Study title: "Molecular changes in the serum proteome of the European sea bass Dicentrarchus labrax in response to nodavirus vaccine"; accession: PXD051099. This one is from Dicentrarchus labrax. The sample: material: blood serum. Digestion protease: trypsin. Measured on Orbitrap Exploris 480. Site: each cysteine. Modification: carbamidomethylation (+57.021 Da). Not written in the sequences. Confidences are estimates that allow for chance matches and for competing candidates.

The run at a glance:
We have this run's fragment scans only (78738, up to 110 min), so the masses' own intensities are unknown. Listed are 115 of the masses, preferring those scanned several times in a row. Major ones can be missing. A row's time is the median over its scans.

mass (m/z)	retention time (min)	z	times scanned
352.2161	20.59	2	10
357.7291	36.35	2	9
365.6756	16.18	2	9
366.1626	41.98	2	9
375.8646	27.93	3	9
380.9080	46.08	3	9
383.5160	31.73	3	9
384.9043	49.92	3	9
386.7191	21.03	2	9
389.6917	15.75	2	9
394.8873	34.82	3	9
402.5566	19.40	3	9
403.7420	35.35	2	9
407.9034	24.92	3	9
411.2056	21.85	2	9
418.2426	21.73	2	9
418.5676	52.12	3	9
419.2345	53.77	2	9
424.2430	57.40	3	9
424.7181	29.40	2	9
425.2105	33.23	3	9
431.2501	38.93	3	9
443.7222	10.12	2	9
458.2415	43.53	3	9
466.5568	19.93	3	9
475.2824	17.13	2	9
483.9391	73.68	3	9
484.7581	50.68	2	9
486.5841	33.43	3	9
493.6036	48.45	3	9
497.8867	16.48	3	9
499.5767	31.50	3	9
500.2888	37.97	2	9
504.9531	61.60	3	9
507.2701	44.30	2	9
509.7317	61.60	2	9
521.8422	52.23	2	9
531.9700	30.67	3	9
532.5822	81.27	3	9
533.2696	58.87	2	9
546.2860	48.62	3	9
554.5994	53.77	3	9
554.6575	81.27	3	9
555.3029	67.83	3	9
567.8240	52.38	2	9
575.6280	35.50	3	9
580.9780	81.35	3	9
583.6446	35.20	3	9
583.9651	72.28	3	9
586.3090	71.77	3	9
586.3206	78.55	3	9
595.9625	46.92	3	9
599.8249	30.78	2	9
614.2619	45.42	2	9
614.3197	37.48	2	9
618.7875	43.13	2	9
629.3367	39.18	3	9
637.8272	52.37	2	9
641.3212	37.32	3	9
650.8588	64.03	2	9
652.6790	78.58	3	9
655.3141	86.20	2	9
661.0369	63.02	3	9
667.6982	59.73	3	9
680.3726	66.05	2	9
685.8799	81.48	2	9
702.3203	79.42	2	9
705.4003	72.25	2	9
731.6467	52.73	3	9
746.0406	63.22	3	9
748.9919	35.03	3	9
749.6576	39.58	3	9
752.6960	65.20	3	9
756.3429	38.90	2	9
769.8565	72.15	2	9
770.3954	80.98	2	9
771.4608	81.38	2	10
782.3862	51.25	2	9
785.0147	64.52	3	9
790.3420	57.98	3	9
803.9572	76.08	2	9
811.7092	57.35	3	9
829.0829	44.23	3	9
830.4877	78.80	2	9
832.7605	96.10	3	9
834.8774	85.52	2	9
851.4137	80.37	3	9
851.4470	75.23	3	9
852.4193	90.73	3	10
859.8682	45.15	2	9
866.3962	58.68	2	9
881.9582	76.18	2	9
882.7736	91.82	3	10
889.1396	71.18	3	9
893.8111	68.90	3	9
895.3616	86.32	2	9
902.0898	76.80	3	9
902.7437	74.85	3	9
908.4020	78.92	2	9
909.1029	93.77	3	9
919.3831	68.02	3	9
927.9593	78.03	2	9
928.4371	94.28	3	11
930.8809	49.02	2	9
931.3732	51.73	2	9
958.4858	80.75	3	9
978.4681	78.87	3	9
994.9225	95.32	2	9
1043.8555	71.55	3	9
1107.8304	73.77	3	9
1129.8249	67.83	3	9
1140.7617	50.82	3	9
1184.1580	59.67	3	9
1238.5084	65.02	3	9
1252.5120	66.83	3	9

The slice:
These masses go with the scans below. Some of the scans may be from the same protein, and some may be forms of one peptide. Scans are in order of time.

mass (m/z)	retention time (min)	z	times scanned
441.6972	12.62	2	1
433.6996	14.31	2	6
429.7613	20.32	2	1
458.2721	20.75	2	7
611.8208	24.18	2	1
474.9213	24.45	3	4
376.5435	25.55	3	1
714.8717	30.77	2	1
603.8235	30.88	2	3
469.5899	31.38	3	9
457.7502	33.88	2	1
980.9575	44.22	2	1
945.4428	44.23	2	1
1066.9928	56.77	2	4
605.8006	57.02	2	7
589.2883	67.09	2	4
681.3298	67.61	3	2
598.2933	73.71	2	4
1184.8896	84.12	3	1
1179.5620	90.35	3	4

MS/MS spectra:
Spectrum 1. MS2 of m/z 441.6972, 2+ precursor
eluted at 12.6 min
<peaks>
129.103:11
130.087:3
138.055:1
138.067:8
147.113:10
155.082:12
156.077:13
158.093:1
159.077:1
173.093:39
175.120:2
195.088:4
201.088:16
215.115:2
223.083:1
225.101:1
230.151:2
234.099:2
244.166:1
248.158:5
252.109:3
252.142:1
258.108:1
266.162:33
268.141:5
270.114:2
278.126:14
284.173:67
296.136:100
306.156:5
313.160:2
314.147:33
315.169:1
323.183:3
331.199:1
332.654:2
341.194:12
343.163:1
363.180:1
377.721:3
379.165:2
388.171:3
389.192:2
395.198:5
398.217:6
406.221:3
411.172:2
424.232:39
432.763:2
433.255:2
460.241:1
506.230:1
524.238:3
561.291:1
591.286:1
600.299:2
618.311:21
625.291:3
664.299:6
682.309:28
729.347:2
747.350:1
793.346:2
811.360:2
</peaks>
Best candidate: AEGTEM[Oxidation]TK
Probability correct: 99%
Peak labels: 147.113: y1; 248.158: y2; 395.198: y3; 524.238: y4; 625.291: y5; 682.309: y6; 811.360: y7; 201.088: b2; 258.108: b3; 129.103: y1-H2O; 130.087: y1-NH3; 230.151: y2-H2O; 331.199: y3-CH4SO; 460.241: y4-CH4SO; 506.230: y4-H2O; 561.291: y5-CH4SO; 618.311: y6-CH4SO; 664.299: y6-H2O; 332.654: y6-H2O++; 747.350: y7-CH4SO; 793.346: y7-H2O; 173.093: a2

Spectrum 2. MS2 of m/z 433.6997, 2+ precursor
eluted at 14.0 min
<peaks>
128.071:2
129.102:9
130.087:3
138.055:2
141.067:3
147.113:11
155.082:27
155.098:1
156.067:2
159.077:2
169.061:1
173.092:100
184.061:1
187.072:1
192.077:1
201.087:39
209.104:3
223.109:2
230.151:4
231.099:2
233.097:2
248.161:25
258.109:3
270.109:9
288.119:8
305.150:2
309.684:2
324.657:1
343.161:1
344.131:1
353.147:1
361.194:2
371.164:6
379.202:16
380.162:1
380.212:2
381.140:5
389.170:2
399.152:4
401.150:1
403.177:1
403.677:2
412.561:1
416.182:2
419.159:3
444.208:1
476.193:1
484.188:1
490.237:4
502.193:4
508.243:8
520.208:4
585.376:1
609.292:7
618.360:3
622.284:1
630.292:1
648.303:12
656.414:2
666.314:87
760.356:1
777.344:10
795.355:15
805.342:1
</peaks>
Relative to scan 1, this peptide measures about 16.00 Da lighter. Shared peaks include scan 1's b2, b3, y1 and y2. Moved by the same mass: that scan's y3 to 379.202, y4 to 508.243, y5 to 609.292, y6 to 666.314, y7 to 795.355.
Best candidate: AEGTEMTK
Probability correct: 99%
Peak labels: 147.113: y1; 248.161: y2; 379.202: y3; 508.243: y4; 609.292: y5; 305.150: y5++; 666.314: y6; 795.355: y7; 201.087: b2; 258.109: b3; 129.102: y1-H2O; 130.087: y1-NH3; 230.151: y2-H2O; 361.194: y3-H2O; 490.237: y4-H2O; 648.303: y6-H2O; 324.657: y6-H2O++; 777.344: y7-H2O; 173.092: a2; 141.067: int GT-H2O; 159.077: int GT; 169.061: int EG-H2O; 187.072: int EG; 231.099: int TE; 233.097: int MT; 270.109: int EGT-H2O; 288.119: int EGT; 419.159: int GTEM

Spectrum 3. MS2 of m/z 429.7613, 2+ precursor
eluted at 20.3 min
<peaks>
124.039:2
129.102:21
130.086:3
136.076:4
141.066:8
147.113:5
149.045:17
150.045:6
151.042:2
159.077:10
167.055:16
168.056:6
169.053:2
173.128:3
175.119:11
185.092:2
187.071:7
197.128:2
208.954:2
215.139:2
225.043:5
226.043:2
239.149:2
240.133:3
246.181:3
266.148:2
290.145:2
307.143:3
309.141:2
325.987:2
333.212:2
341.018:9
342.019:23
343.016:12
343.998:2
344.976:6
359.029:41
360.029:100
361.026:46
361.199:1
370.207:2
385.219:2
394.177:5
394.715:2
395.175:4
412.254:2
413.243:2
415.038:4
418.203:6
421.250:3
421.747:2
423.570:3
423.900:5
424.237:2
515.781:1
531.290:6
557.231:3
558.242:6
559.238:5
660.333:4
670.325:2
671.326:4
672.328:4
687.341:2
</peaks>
Best candidate: none found

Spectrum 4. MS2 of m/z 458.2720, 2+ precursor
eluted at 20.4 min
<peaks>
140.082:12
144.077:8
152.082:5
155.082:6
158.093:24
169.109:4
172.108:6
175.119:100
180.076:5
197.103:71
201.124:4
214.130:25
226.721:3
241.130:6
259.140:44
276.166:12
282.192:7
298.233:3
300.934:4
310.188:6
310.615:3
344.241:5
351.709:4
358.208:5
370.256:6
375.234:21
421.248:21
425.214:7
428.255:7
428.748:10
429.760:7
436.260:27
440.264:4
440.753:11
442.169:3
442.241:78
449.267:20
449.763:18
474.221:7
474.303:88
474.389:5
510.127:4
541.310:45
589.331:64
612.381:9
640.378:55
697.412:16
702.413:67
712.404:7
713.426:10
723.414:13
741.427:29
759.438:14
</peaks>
Best candidate: GRIDVVTR
Probability correct: 99%
Peak labels: 175.119: y1; 276.166: y2; 375.234: y3; 474.303: y4; 589.331: y5; 702.413: y6; 351.709: y6++; 429.760: y7++; 214.130: b2; 442.241: b4; 541.310: b5; 640.378: b6; 741.427: b7; 158.093: y1-NH3; 259.140: y2-NH3; 358.208: y3-NH3; 421.248: y7-NH3++; 197.103: b2-NH3; 310.188: b3-NH3; 425.214: b4-NH3; 723.414: b7-H2O; 612.381: a6; 713.426: a7; 449.267: precursor-H2O++; 449.763: precursor-NH3++; 201.124: int VT

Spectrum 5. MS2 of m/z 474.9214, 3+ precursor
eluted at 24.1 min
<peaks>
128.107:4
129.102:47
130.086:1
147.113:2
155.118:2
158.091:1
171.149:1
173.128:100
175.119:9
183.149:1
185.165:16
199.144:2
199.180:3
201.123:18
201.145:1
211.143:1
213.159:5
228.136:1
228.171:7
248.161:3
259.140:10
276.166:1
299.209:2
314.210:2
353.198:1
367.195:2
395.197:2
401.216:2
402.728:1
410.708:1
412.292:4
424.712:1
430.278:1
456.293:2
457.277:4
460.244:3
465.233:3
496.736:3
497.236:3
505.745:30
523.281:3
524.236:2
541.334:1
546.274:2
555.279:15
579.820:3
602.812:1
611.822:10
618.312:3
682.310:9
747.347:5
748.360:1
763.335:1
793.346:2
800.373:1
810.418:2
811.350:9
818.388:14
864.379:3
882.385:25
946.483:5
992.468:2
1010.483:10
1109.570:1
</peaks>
Compared with scan 1, this peptide measures about 540.36 Da heavier. Shared peaks include that scan's y1, y2, y3, y4, y6 and y7.
Best candidate: SLIVKAEGTEM[Oxidation]TK
Probability correct: 99%
Peak labels: 147.113: y1; 248.161: y2; 395.197: y3; 524.236: y4; 682.310: y6; 811.350: y7; 882.385: y8; 1010.483: y9; 505.745: y9++; 555.279: y10++; 611.822: y11++; 201.123: b2; 314.210: b3; 129.102: y1-H2O; 130.086: y1-NH3; 460.244: y4-CH4SO; 618.312: y6-CH4SO; 747.347: y7-CH4SO; 793.346: y7-H2O; 818.388: y8-CH4SO; 864.379: y8-H2O; 946.483: y9-CH4SO; 992.468: y9-H2O; 496.736: y9-H2O++; 497.236: y9-NH3++; 523.281: y10-CH4SO++; 546.274: y10-H2O++; 579.820: y11-CH4SO++; 602.812: y11-H2O++; 173.128: a2; 185.165: int IV-CO; 213.159: int IV; 228.171: int VK; 299.209: int VKA; 412.292: int IVKA

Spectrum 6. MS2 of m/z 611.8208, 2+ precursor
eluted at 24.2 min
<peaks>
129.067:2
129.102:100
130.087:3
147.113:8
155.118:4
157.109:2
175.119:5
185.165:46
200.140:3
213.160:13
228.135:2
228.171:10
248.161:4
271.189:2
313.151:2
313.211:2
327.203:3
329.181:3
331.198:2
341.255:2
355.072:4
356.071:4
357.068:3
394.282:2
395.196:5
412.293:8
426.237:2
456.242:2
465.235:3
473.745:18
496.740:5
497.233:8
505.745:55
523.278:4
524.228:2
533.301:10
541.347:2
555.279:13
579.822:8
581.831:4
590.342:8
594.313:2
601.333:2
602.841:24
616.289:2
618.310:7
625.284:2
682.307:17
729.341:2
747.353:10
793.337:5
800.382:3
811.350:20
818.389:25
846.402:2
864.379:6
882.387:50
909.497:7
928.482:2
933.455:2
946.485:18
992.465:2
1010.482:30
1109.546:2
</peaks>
Relative to scan 5, this peptide measures about 200.12 Da lighter. Recurring here: scan 5's y2, y3, y6, y7, y8, y9, y9++ and y10++.
Best candidate: IVKAEGTEM[Oxidation]TK
Probability correct: 99%
Peak labels: 147.113: y1; 248.161: y2; 395.196: y3; 625.284: y5; 682.307: y6; 811.350: y7; 882.387: y8; 1010.482: y9; 505.745: y9++; 1109.546: y10; 555.279: y10++; 213.160: b2; 341.255: b3; 412.293: b4; 129.102: y1-H2O; 130.087: y1-NH3; 331.198: y3-CH4SO; 618.310: y6-CH4SO; 747.353: y7-CH4SO; 793.337: y7-H2O; 818.389: y8-CH4SO; 864.379: y8-H2O; 946.485: y9-CH4SO; 992.465: y9-H2O; 473.745: y9-CH4SO++; 496.740: y9-H2O++; 497.233: y9-NH3++; 523.278: y10-CH4SO++; 394.282: b4-H2O; 185.165: a2; 579.822: precursor-CH4SO++; 200.140: int KA; 228.171: int VK; 329.181: int KAE

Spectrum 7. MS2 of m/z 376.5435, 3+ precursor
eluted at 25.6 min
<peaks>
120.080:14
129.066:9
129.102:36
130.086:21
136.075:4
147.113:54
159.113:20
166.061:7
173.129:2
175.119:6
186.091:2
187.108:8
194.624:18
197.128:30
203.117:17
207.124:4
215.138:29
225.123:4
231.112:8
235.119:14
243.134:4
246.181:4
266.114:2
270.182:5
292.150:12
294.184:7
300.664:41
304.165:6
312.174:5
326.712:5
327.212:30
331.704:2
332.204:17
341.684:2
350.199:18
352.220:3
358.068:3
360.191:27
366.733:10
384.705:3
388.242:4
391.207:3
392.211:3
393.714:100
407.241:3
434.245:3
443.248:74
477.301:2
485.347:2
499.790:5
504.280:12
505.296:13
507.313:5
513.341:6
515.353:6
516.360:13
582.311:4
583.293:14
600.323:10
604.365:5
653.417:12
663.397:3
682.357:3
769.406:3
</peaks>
Best candidate: EIVSVPDRGR
Probability correct: 99%
Peak labels: 175.119: y1; 388.242: y3; 194.624: y3++; 600.323: y5; 300.664: y5++; 350.199: y6++; 393.714: y7++; 443.248: y8++; 499.790: y9++; 243.134: b2; 582.311: y5-H2O; 583.293: y5-NH3; 292.150: y5-NH3++; 682.357: y6-NH3; 341.684: y6-NH3++; 384.705: y7-H2O++; 434.245: y8-H2O++; 225.123: b2-H2O; 215.138: a2; 159.113: int VS-CO; 187.108: int VS; 197.128: int VP

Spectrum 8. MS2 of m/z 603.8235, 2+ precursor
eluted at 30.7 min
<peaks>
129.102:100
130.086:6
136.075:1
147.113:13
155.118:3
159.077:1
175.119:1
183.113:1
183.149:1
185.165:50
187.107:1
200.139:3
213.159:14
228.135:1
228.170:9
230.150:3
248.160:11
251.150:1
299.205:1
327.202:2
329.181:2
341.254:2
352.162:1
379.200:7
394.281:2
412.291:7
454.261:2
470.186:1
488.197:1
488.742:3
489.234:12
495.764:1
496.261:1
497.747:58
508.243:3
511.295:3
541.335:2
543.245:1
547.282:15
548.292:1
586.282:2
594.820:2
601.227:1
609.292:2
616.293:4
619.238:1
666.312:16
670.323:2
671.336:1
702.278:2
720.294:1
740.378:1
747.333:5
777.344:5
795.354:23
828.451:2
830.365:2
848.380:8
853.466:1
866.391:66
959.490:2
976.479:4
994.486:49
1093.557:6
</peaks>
Against scan 6, this peptide measures about 15.99 Da lighter. The peaks in common include that scan's b2, b3, b4, y1 and y2. Shifted by that mass: that scan's y3 to 379.200, y5 to 609.292, y6 to 666.312, y7 to 795.354, y8 to 866.391.
Best candidate: IVKAEGTEMTK
Probability correct: 99%
Peak labels: 147.113: y1; 248.160: y2; 379.200: y3; 508.243: y4; 609.292: y5; 666.312: y6; 795.354: y7; 866.391: y8; 994.486: y9; 497.747: y9++; 1093.557: y10; 547.282: y10++; 213.159: b2; 341.254: b3; 412.291: b4; 541.335: b5; 828.451: b8; 959.490: b9; 129.102: y1-H2O; 130.086: y1-NH3; 230.150: y2-H2O; 777.344: y7-H2O; 848.380: y8-H2O; 976.479: y9-H2O; 488.742: y9-H2O++; 489.234: y9-NH3++; 394.281: b4-H2O; 185.165: a2; 594.820: precursor-H2O++; 159.077: int GT; 200.139: int KA; 228.170: int VK; 299.205: int VKA; 329.181: int KAE

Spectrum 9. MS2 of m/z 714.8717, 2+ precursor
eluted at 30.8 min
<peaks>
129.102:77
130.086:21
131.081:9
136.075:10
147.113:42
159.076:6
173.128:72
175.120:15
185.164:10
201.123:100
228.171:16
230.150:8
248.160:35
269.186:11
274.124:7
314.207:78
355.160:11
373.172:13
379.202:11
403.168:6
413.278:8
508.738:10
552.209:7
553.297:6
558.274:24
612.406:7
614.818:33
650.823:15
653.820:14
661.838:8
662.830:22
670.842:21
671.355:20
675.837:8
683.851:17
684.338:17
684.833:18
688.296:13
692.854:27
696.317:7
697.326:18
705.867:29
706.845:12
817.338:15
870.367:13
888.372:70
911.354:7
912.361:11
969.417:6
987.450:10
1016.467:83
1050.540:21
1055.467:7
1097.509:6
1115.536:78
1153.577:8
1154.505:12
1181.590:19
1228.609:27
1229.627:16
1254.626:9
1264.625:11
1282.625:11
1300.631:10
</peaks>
Against scan 5, the neutral mass is about 5.99 Da heavier. Recurring here: scan 5's b2, b3, y1 and y2. Shifted by that mass, divided by the ion's charge: scan 5's y6 to 688.296, y7 to 817.338, y8 to 888.372, y9 to 1016.467, y9++ to 508.738.
Best candidate: SLIVKAEGTEMTK plus a sodium ion in place of a proton (+21.982 Da), site not determined
Probability correct: 90%
Peak labels: 147.113: y1; 248.160: y2; 379.202: y3; 688.296: y6; 817.338: y7; 888.372: y8; 1016.467: y9; 508.738: y9++; 1115.536: y10; 558.274: y10++; 1228.609: y11; 614.818: y11++; 671.355: y12++; 201.123: b2; 314.207: b3; 413.278: b4; 612.406: b6; 1050.540: b10; 1181.590: b11; 1282.625: b12; 129.102: y1-H2O; 130.086: y1-NH3; 230.150: y2-H2O; 870.367: y8-H2O; 1264.625: b12-H2O; 173.128: a2; 705.867: precursor-H2O++; 131.081: int GT-CO; 159.076: int GT; 228.171: int VK

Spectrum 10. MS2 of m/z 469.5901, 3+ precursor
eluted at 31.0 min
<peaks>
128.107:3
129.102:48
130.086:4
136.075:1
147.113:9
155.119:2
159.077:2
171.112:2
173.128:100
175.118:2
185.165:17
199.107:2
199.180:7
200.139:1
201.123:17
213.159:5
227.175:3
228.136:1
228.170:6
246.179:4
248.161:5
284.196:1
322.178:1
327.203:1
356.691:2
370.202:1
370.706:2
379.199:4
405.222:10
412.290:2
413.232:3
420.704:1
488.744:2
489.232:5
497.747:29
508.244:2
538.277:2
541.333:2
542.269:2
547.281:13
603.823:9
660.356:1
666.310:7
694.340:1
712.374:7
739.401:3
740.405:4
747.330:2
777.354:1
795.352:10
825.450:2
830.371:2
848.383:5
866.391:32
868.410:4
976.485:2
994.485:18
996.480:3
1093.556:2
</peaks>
Compared with scan 5, the neutral mass is about 15.99 Da lighter. Shared peaks include scan 5's b2, y1 and y2. Shifted by that mass: scan 5's y3 to 379.199, y4 to 508.244, y6 to 666.310, y7 to 795.352, y8 to 866.391.
Best candidate: SLIVKAEGTEMTK
Probability correct: 99%
Peak labels: 147.113: y1; 248.161: y2; 379.199: y3; 508.244: y4; 666.310: y6; 795.352: y7; 866.391: y8; 994.485: y9; 497.747: y9++; 1093.556: y10; 547.281: y10++; 603.823: y11++; 201.123: b2; 129.102: y1-H2O; 130.086: y1-NH3; 848.383: y8-H2O; 976.485: y9-H2O; 488.744: y9-H2O++; 489.232: y9-NH3++; 538.277: y10-H2O++; 173.128: a2; 159.077: int GT; 185.165: int IV-CO; 199.180: int LI-CO; 200.139: int KA; 213.159: int IV; 227.175: int LI; 228.170: int VK; 412.290: int IVKA

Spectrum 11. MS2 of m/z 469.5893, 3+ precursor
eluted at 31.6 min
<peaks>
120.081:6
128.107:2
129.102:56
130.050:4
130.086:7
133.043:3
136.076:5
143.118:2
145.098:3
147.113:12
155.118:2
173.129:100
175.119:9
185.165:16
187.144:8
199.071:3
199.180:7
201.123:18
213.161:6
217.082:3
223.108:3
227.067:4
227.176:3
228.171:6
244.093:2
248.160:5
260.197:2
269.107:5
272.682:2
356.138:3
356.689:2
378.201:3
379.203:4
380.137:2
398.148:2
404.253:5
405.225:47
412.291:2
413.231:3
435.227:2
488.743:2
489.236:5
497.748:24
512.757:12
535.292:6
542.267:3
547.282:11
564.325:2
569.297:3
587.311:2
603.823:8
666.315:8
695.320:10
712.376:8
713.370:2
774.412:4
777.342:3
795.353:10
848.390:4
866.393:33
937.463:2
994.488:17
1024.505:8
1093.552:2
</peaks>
Same precursor as scan 10. Recurring here: that scan's y6, y7, y8, y9, y9++, y10, y10++ and y11++.
Best candidate: SLIVKAEGTEMTK
Probability correct: 99%
Peak labels: 147.113: y1; 248.160: y2; 379.203: y3; 666.315: y6; 795.353: y7; 866.393: y8; 994.488: y9; 497.748: y9++; 1093.552: y10; 547.282: y10++; 603.823: y11++; 201.123: b2; 129.102: y1-H2O; 130.086: y1-NH3; 777.342: y7-H2O; 848.390: y8-H2O; 488.743: y9-H2O++; 489.236: y9-NH3++; 173.129: a2; 185.165: int IV-CO; 199.180: int LI-CO; 213.161: int IV; 227.176: int LI; 228.171: int VK; 412.291: int IVKA

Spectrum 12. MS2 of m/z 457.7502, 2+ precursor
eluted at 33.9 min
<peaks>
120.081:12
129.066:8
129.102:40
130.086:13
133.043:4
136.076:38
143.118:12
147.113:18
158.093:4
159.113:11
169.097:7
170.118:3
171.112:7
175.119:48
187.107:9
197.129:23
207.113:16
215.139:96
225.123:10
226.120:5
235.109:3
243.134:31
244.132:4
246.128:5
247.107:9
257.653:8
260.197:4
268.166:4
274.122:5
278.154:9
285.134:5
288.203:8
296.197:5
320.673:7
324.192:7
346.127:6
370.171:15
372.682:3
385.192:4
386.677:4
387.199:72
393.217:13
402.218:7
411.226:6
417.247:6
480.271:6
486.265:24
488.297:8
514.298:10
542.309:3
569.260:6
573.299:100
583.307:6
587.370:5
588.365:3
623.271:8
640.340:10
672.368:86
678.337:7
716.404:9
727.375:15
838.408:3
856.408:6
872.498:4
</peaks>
Relative to scan 7, the neutral mass is about 213.12 Da lighter. Shared peaks include that scan's b2 and y1. Moved by the same mass: scan 7's y5 to 387.199 (y3 here).
Best candidate: EIVSVPDR
Probability correct: 99%
Peak labels: 175.119: y1; 387.199: y3; 486.265: y4; 573.299: y5; 672.368: y6; 243.134: b2; 158.093: y1-NH3; 370.171: y3-NH3; 225.123: b2-H2O; 324.192: b3-H2O; 411.226: b4-H2O; 215.139: a2; 159.113: int VS-CO; 169.097: int VS-H2O; 187.107: int VS; 197.129: int VP

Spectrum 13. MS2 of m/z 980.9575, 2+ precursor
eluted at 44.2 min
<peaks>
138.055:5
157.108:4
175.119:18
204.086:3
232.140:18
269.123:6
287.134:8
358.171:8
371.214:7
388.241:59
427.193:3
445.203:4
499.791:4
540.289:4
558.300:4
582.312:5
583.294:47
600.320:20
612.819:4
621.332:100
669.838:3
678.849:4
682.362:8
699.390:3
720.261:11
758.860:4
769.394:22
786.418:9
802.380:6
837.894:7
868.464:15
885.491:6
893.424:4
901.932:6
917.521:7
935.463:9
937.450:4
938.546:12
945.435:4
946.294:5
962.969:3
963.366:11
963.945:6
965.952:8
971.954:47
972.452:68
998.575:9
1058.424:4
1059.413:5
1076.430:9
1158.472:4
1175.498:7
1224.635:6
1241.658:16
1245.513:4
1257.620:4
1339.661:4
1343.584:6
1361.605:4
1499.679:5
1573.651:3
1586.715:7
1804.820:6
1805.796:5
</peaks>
Compared with scan 7, the neutral mass is about 833.29 Da heavier. The peaks in common include that scan's y1, y3, y5 and y9++. Shifted by that mass: scan 7's b2 to 1076.430 (b10 here).
Best candidate: ASQASCDNEIVSVPDRGR
Probability correct: 99%
Peak labels: 175.119: y1; 232.140: y2; 388.241: y3; 600.320: y5; 699.390: y6; 786.418: y7; 885.491: y8; 998.575: y9; 499.791: y9++; 1241.658: y11; 621.332: y11++; 678.849: y12++; 758.860: y13++; 802.380: y14++; 837.894: y15++; 901.932: y16++; 945.435: y17++; 287.134: b3; 358.171: b4; 445.203: b5; 720.261: b7; 1076.430: b10; 1175.498: b11; 1361.605: b13; 157.108: y1-H2O; 371.214: y3-NH3; 582.312: y5-H2O; 583.294: y5-NH3; 682.362: y6-NH3; 769.394: y7-NH3; 868.464: y8-NH3; 1224.635: y11-NH3; 612.819: y11-NH3++; 1339.661: y12-NH3; 669.838: y12-H2O++; 1499.679: y13-NH3; 1586.715: y14-NH3; 269.123: b3-H2O; 427.193: b5-H2O; 1058.424: b10-H2O; 1059.413: b10-NH3; 1158.472: b11-NH3; 1245.513: b12-NH3; 1343.584: b13-H2O; 971.954: precursor-H2O++; 972.452: precursor-NH3++

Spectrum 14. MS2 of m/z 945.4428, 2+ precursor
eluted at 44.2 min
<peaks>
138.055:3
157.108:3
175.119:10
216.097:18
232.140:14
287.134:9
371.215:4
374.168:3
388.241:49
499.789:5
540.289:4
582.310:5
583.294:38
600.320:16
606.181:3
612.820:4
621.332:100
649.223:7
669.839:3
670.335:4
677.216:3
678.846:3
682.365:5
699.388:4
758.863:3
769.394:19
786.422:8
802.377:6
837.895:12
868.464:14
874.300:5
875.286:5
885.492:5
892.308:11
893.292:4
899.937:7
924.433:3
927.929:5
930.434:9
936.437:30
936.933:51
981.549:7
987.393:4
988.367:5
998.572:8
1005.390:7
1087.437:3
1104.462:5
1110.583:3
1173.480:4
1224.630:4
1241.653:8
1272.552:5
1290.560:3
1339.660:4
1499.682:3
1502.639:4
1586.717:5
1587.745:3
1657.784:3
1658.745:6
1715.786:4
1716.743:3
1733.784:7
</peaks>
Relative to scan 13, the neutral mass is about 71.03 Da lighter. Shared peaks include scan 13's y9, y9++, y11, y11++, y12++, y13++, y14++ and y15++. Shifted by that mass: scan 13's b3 to 216.097 (b2 here), b4 to 287.134 (b3 here), b5 to 374.168 (b4 here), b7 to 649.223 (b6 here), b10 to 1005.390 (b9 here).
Best candidate: SQASCDNEIVSVPDRGR
Probability correct: 99%
Peak labels: 175.119: y1; 232.140: y2; 388.241: y3; 600.320: y5; 699.388: y6; 786.422: y7; 885.492: y8; 998.572: y9; 499.789: y9++; 1241.653: y11; 621.332: y11++; 678.846: y12++; 758.863: y13++; 802.377: y14++; 837.895: y15++; 216.097: b2; 287.134: b3; 374.168: b4; 649.223: b6; 892.308: b8; 1005.390: b9; 1104.462: b10; 1290.560: b12; 1502.639: b14; 1658.745: b15; 157.108: y1-H2O; 371.215: y3-NH3; 582.310: y5-H2O; 583.294: y5-NH3; 682.365: y6-NH3; 769.394: y7-NH3; 868.464: y8-NH3; 981.549: y9-NH3; 1110.583: y10-NH3; 1224.630: y11-NH3; 612.820: y11-NH3++; 1339.660: y12-NH3; 669.839: y12-H2O++; 670.335: y12-NH3++; 1499.682: y13-NH3; 1586.717: y14-NH3; 874.300: b8-H2O; 875.286: b8-NH3; 988.367: b9-NH3; 1087.437: b10-NH3; 1173.480: b11-H2O; 1272.552: b12-H2O; 936.437: precursor-H2O++; 936.933: precursor-NH3++

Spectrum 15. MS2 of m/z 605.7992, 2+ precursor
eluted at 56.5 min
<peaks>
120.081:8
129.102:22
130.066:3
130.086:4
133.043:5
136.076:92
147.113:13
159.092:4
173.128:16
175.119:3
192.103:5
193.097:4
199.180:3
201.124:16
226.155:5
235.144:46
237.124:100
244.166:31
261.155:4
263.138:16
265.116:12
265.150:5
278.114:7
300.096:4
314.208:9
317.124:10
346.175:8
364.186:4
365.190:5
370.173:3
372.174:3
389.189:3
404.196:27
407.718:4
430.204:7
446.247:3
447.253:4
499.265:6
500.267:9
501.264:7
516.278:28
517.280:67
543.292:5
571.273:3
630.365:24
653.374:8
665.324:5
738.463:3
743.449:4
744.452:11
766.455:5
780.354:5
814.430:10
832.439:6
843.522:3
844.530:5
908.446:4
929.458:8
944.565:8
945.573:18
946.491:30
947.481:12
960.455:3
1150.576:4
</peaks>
Best candidate: TYNW[Oxidation]LLCPK
Probability correct: 90%
Peak labels: 147.113: y1; 244.166: y2; 404.196: y3; 517.280: y4; 630.365: y5; 832.439: y6; 946.491: y7; 265.116: b2; 129.102: y1-H2O; 130.086: y1-NH3; 226.155: y2-H2O; 929.458: y7-NH3; 237.124: a2; 278.114: int YN; 317.124: int NW[Oxidation]; 543.292: int NW[Oxidation]LL; 133.043: immonium C(cam); 136.076: immonium Y; 159.092: immonium W

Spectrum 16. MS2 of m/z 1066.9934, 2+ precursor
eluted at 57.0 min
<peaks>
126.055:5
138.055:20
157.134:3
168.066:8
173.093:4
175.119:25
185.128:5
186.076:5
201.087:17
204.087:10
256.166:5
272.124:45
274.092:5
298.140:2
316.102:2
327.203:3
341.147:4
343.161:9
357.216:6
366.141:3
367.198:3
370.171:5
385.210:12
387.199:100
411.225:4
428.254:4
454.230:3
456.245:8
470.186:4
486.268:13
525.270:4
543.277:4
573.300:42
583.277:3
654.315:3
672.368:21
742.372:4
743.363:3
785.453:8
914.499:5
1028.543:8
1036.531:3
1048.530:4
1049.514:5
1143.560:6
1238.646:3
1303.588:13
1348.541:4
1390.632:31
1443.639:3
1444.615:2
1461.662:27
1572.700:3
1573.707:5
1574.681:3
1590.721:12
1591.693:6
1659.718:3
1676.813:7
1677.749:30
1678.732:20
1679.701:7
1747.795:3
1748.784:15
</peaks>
Against scan 12, the neutral mass is about 1218.49 Da heavier. The peaks in common include scan 12's y1, y3, y4, y5 and y6.
Best candidate: AEALASQ[Deamidated]ASCDNEIVSVPDR
Probability correct: 99%
Peak labels: 175.119: y1; 387.199: y3; 486.268: y4; 573.300: y5; 672.368: y6; 785.453: y7; 914.499: y8; 1028.543: y9; 1143.560: y10; 1303.588: y11; 1390.632: y12; 1461.662: y13; 1590.721: y14; 1677.749: y15; 1748.784: y16; 201.087: b2; 272.124: b3; 385.210: b4; 456.245: b5; 543.277: b6; 743.363: b8; 1348.541: b13; 370.171: y3-NH3; 1443.639: y13-H2O; 1572.700: y14-H2O; 1659.718: y15-H2O; 367.198: b4-H2O; 525.270: b6-H2O; 654.315: b7-H2O; 173.093: a2; 357.216: a4; 428.254: a5; 157.134: int AL-CO; 185.128: int AL; 256.166: int ALA; 1573.707: y14-H2O iso1

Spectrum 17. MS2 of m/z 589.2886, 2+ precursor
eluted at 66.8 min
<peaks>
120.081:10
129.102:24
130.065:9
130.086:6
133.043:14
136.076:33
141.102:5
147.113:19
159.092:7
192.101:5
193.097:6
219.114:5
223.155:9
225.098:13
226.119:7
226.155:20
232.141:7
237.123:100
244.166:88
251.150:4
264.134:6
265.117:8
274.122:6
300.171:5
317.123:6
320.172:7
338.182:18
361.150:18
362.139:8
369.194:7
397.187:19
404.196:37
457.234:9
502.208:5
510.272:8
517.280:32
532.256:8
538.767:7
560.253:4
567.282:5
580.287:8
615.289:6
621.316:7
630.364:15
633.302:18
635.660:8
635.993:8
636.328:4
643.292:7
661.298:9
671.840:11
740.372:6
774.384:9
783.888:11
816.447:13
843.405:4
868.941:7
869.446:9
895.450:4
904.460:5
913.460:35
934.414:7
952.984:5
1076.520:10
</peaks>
Relative to scan 15, this peptide measures about 33.02 Da lighter. Recurring here: that scan's b2, y1, y2, y3, y4 and y5. Shifted by that mass: scan 15's y7 to 913.460.
Best candidate: TYN[Ammonia-loss]WLLCPK
Probability correct: 90%
Peak labels: 147.113: y1; 244.166: y2; 404.196: y3; 517.280: y4; 630.364: y5; 816.447: y6; 913.460: y7; 457.234: y7++; 1076.520: y8; 538.767: y8++; 265.117: b2; 661.298: b5; 774.384: b6; 934.414: b7; 129.102: y1-H2O; 130.086: y1-NH3; 226.155: y2-H2O; 643.292: b5-H2O; 237.123: a2; 633.302: a5; 580.287: precursor-H2O++; 274.122: int LC; 300.171: int WL; 397.187: int N[Ammonia-loss]WL; 510.272: int N[Ammonia-loss]WLL; 560.253: int YN[Ammonia-loss]WL; 133.043: immonium C(cam); 136.076: immonium Y; 159.092: immonium W

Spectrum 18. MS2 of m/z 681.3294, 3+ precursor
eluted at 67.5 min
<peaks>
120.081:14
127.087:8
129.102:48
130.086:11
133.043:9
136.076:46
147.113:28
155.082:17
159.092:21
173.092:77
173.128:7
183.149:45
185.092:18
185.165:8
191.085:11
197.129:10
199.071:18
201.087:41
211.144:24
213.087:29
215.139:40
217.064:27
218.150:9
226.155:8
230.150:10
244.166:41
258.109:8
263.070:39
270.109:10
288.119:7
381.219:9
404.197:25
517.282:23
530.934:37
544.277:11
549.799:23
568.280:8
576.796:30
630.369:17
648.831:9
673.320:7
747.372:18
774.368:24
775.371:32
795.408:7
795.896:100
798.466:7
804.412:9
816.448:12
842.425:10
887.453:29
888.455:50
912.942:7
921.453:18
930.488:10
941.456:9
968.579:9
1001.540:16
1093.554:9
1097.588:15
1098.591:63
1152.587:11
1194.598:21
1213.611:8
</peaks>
Relative to scan 2, this peptide measures about 1175.58 Da heavier. The peaks in common include scan 2's b2, b3 and y1.
Best candidate: AEGTEMTKTYNWLLCPK
Probability correct: 99%
Peak labels: 147.113: y1; 244.166: y2; 404.197: y3; 517.282: y4; 630.369: y5; 816.448: y6; 930.488: y7; 1093.554: y8; 1194.598: y9; 842.425: y13++; 921.453: y15++; 201.087: b2; 258.109: b3; 129.102: y1-H2O; 130.086: y1-NH3; 226.155: y2-H2O; 912.942: y15-NH3++; 173.092: a2; 270.109: int EGT-H2O; 288.119: int EGT; 133.043: immonium C(cam); 136.076: immonium Y; 159.092: immonium W

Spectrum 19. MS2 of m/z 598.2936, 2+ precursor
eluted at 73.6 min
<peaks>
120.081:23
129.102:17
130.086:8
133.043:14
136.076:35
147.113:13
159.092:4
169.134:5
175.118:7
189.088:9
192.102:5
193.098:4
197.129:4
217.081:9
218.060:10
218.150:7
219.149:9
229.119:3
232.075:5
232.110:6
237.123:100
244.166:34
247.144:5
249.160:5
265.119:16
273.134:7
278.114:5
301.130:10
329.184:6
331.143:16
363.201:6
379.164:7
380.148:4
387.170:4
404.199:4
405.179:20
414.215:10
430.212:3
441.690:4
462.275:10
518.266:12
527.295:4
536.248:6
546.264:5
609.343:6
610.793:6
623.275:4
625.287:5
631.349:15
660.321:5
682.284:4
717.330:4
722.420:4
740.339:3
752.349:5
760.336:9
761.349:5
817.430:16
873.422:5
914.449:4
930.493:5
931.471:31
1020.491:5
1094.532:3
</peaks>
Best candidate: no peptide assigned

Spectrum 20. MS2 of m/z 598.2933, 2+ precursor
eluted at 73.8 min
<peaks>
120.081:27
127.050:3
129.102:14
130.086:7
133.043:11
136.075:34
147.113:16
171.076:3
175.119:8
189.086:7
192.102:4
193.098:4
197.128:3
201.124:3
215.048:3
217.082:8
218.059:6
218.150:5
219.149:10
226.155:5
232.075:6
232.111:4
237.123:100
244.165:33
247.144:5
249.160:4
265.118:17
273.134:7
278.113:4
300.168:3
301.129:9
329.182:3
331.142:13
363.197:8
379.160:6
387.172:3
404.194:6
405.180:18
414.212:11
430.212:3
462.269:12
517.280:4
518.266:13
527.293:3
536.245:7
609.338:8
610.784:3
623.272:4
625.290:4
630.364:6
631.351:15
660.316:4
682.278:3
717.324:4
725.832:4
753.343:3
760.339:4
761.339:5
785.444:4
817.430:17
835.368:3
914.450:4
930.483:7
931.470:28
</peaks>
Best candidate: none found

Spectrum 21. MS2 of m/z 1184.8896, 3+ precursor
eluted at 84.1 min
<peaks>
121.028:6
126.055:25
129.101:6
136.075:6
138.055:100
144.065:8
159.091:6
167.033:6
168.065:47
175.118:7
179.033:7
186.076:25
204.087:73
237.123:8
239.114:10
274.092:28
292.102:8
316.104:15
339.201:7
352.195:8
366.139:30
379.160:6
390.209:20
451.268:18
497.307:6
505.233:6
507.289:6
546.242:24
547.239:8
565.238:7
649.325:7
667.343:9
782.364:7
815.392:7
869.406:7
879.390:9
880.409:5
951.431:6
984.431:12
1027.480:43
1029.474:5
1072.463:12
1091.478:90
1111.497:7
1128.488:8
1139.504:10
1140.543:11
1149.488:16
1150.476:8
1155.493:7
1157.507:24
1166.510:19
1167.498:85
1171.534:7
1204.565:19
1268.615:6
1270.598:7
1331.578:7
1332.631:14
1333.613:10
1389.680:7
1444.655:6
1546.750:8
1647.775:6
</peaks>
Best candidate: TYNWLLCPKGEALTEETDVQLPDNM[Oxidation]IDGSAR
Probability correct: 90%
Peak labels: 175.118: y1; 390.209: y4; 505.233: y5; 879.390: y8; 1091.478: y10; 546.242: y10++; 1204.565: y11; 1332.631: y12; 1647.775: y15; 379.160: b3; 565.238: b4; 951.431: b7; 1546.750: b13; 1027.480: y10-CH4SO; 1268.615: y12-CH4SO; 815.392: y15-H2O++; 547.239: b4-H2O; 880.409: b15-NH3++; 237.123: a2; 339.201: int QLP; 136.075: immonium Y; 159.091: immonium W

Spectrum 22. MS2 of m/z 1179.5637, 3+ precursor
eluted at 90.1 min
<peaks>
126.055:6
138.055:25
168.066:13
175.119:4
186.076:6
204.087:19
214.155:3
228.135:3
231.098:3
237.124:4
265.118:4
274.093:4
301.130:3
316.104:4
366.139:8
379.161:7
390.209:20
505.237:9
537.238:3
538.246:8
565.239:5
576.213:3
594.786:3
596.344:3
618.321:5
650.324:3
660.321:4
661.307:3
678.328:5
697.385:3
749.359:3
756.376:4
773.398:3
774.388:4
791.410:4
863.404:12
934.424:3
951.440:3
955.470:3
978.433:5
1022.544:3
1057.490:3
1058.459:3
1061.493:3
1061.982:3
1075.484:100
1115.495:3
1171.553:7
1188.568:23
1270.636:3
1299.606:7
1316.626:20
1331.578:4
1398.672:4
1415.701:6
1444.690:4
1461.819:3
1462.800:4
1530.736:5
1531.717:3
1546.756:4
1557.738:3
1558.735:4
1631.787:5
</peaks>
Against scan 21, the neutral mass is about 15.98 Da lighter. The peaks in common include scan 21's b3, b4, b7, y1, y4 and y5. Moved by the same mass, divided by the ion's charge: scan 21's y8 to 863.404, y10 to 1075.484, y10++ to 538.246, y11 to 1188.568, y12 to 1316.626.
Best candidate: TYNWLLCPKGEALTEETDVQLPDNMIDGSAR
Probability correct: 99%
Peak labels: 175.119: y1; 390.209: y4; 505.237: y5; 618.321: y6; 749.359: y7; 863.404: y8; 978.433: y9; 1075.484: y10; 538.246: y10++; 1188.568: y11; 594.786: y11++; 1316.626: y12; 1415.701: y13; 1530.736: y14; 265.118: b2; 379.161: b3; 565.239: b4; 678.328: b5; 791.410: b6; 951.440: b7; 1061.493: b18++; 1058.459: y10-NH3; 1299.606: y12-NH3; 1398.672: y13-NH3; 773.398: b6-H2O; 774.388: b6-NH3; 237.124: a2; 228.135: int VQ; 231.098: int TE; 301.130: int NW; 596.344: int PKGEAL

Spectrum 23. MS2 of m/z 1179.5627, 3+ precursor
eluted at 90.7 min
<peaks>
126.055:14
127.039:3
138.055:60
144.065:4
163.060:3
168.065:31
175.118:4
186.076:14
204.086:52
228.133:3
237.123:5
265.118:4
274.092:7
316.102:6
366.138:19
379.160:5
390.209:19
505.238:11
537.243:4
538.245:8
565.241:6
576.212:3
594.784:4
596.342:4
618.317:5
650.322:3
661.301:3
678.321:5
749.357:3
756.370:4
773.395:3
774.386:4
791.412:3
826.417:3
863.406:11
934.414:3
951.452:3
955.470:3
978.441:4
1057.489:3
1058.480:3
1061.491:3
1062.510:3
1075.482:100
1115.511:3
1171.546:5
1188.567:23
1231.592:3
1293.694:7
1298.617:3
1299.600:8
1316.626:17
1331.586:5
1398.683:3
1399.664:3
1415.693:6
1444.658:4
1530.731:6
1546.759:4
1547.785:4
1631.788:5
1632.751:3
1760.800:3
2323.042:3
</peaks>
Same precursor as scan 22. Shared peaks include scan 22's y9, y10, y10++, y11, y11++, y12, y13 and y14.
Best candidate: TYNWLLCPKGEALTEETDVQLPDNMIDGSAR
Probability correct: 99%
Peak labels: 175.118: y1; 390.209: y4; 505.238: y5; 618.317: y6; 749.357: y7; 863.406: y8; 978.441: y9; 1075.482: y10; 538.245: y10++; 1188.567: y11; 594.784: y11++; 1316.626: y12; 1415.693: y13; 1530.731: y14; 1631.788: y15; 1760.800: y16; 265.118: b2; 379.160: b3; 565.241: b4; 678.321: b5; 791.412: b6; 951.452: b7; 1546.759: b13; 1061.491: b18++; 1231.592: b21++; 1057.489: y10-H2O; 1171.546: y11-NH3; 1298.617: y12-H2O; 1299.600: y12-NH3; 1398.683: y13-NH3; 661.301: b5-NH3; 773.395: b6-H2O; 774.386: b6-NH3; 934.414: b7-NH3; 237.123: a2; 537.243: a4; 228.133: int VQ; 596.342: int PKGEAL

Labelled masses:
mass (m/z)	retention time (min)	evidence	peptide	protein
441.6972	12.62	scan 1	AEGTEM[Oxidation]TK	Alpha-2-macroglobulin (A0A8P4G730)
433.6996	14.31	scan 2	AEGTEMTK	Alpha-2-macroglobulin (A0A8P4G730)
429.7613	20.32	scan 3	not assigned	-
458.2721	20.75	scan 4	GRIDVVTR	Alpha-2-macroglobulin (A0A8P4G730)
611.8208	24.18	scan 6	IVKAEGTEM[Oxidation]TK	Alpha-2-macroglobulin (A0A8P4G730)
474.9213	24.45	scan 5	SLIVKAEGTEM[Oxidation]TK	Alpha-2-macroglobulin (A0A8P4G730)
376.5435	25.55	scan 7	EIVSVPDRGR	Alpha-2-macroglobulin (A0A8P4G730)
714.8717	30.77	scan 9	SLIVKAEGTEMTK, carrying a sodium ion in place of a proton (+21.982 Da) at an undetermined site	Alpha-2-macroglobulin (A0A8P4G730)
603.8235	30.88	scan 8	IVKAEGTEMTK	Alpha-2-macroglobulin (A0A8P4G730)
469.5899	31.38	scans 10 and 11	SLIVKAEGTEMTK	Alpha-2-macroglobulin (A0A8P4G730)
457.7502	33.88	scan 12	EIVSVPDR	Alpha-2-macroglobulin (A0A8P4G730)
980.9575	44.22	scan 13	ASQASCDNEIVSVPDRGR	Alpha-2-macroglobulin (A0A8P4G730)
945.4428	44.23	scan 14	SQASCDNEIVSVPDRGR	Alpha-2-macroglobulin (A0A8P4G730)
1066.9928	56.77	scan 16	AEALASQ[Deamidated]ASCDNEIVSVPDR	Alpha-2-macroglobulin (A0A8P4G730)
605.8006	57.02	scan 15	TYNW[Oxidation]LLCPK	Alpha-2-macroglobulin (A0A8P4G730)
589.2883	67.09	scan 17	TYN[Ammonia-loss]WLLCPK	Alpha-2-macroglobulin (A0A8P4G730)
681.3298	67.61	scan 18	AEGTEMTKTYNWLLCPK	Alpha-2-macroglobulin (A0A8P4G730)
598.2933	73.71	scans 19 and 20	not assigned	-
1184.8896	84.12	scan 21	TYNWLLCPKGEALTEETDVQLPDNM[Oxidation]IDGSAR	Alpha-2-macroglobulin (A0A8P4G730)
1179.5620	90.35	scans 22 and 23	TYNWLLCPKGEALTEETDVQLPDNMIDGSAR	Alpha-2-macroglobulin (A0A8P4G730)

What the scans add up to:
- Scans 1, 2, 4, 5, 6, 7, 8, 9, 10, 11, 12, 13, 14, 15, 16, 17, 18, 21, 22 and 23: 12 peptides of Alpha-2-macroglobulin (LOC127362165, A0A8P4G730). These scans cover residues 888-959 of its 1460 residues.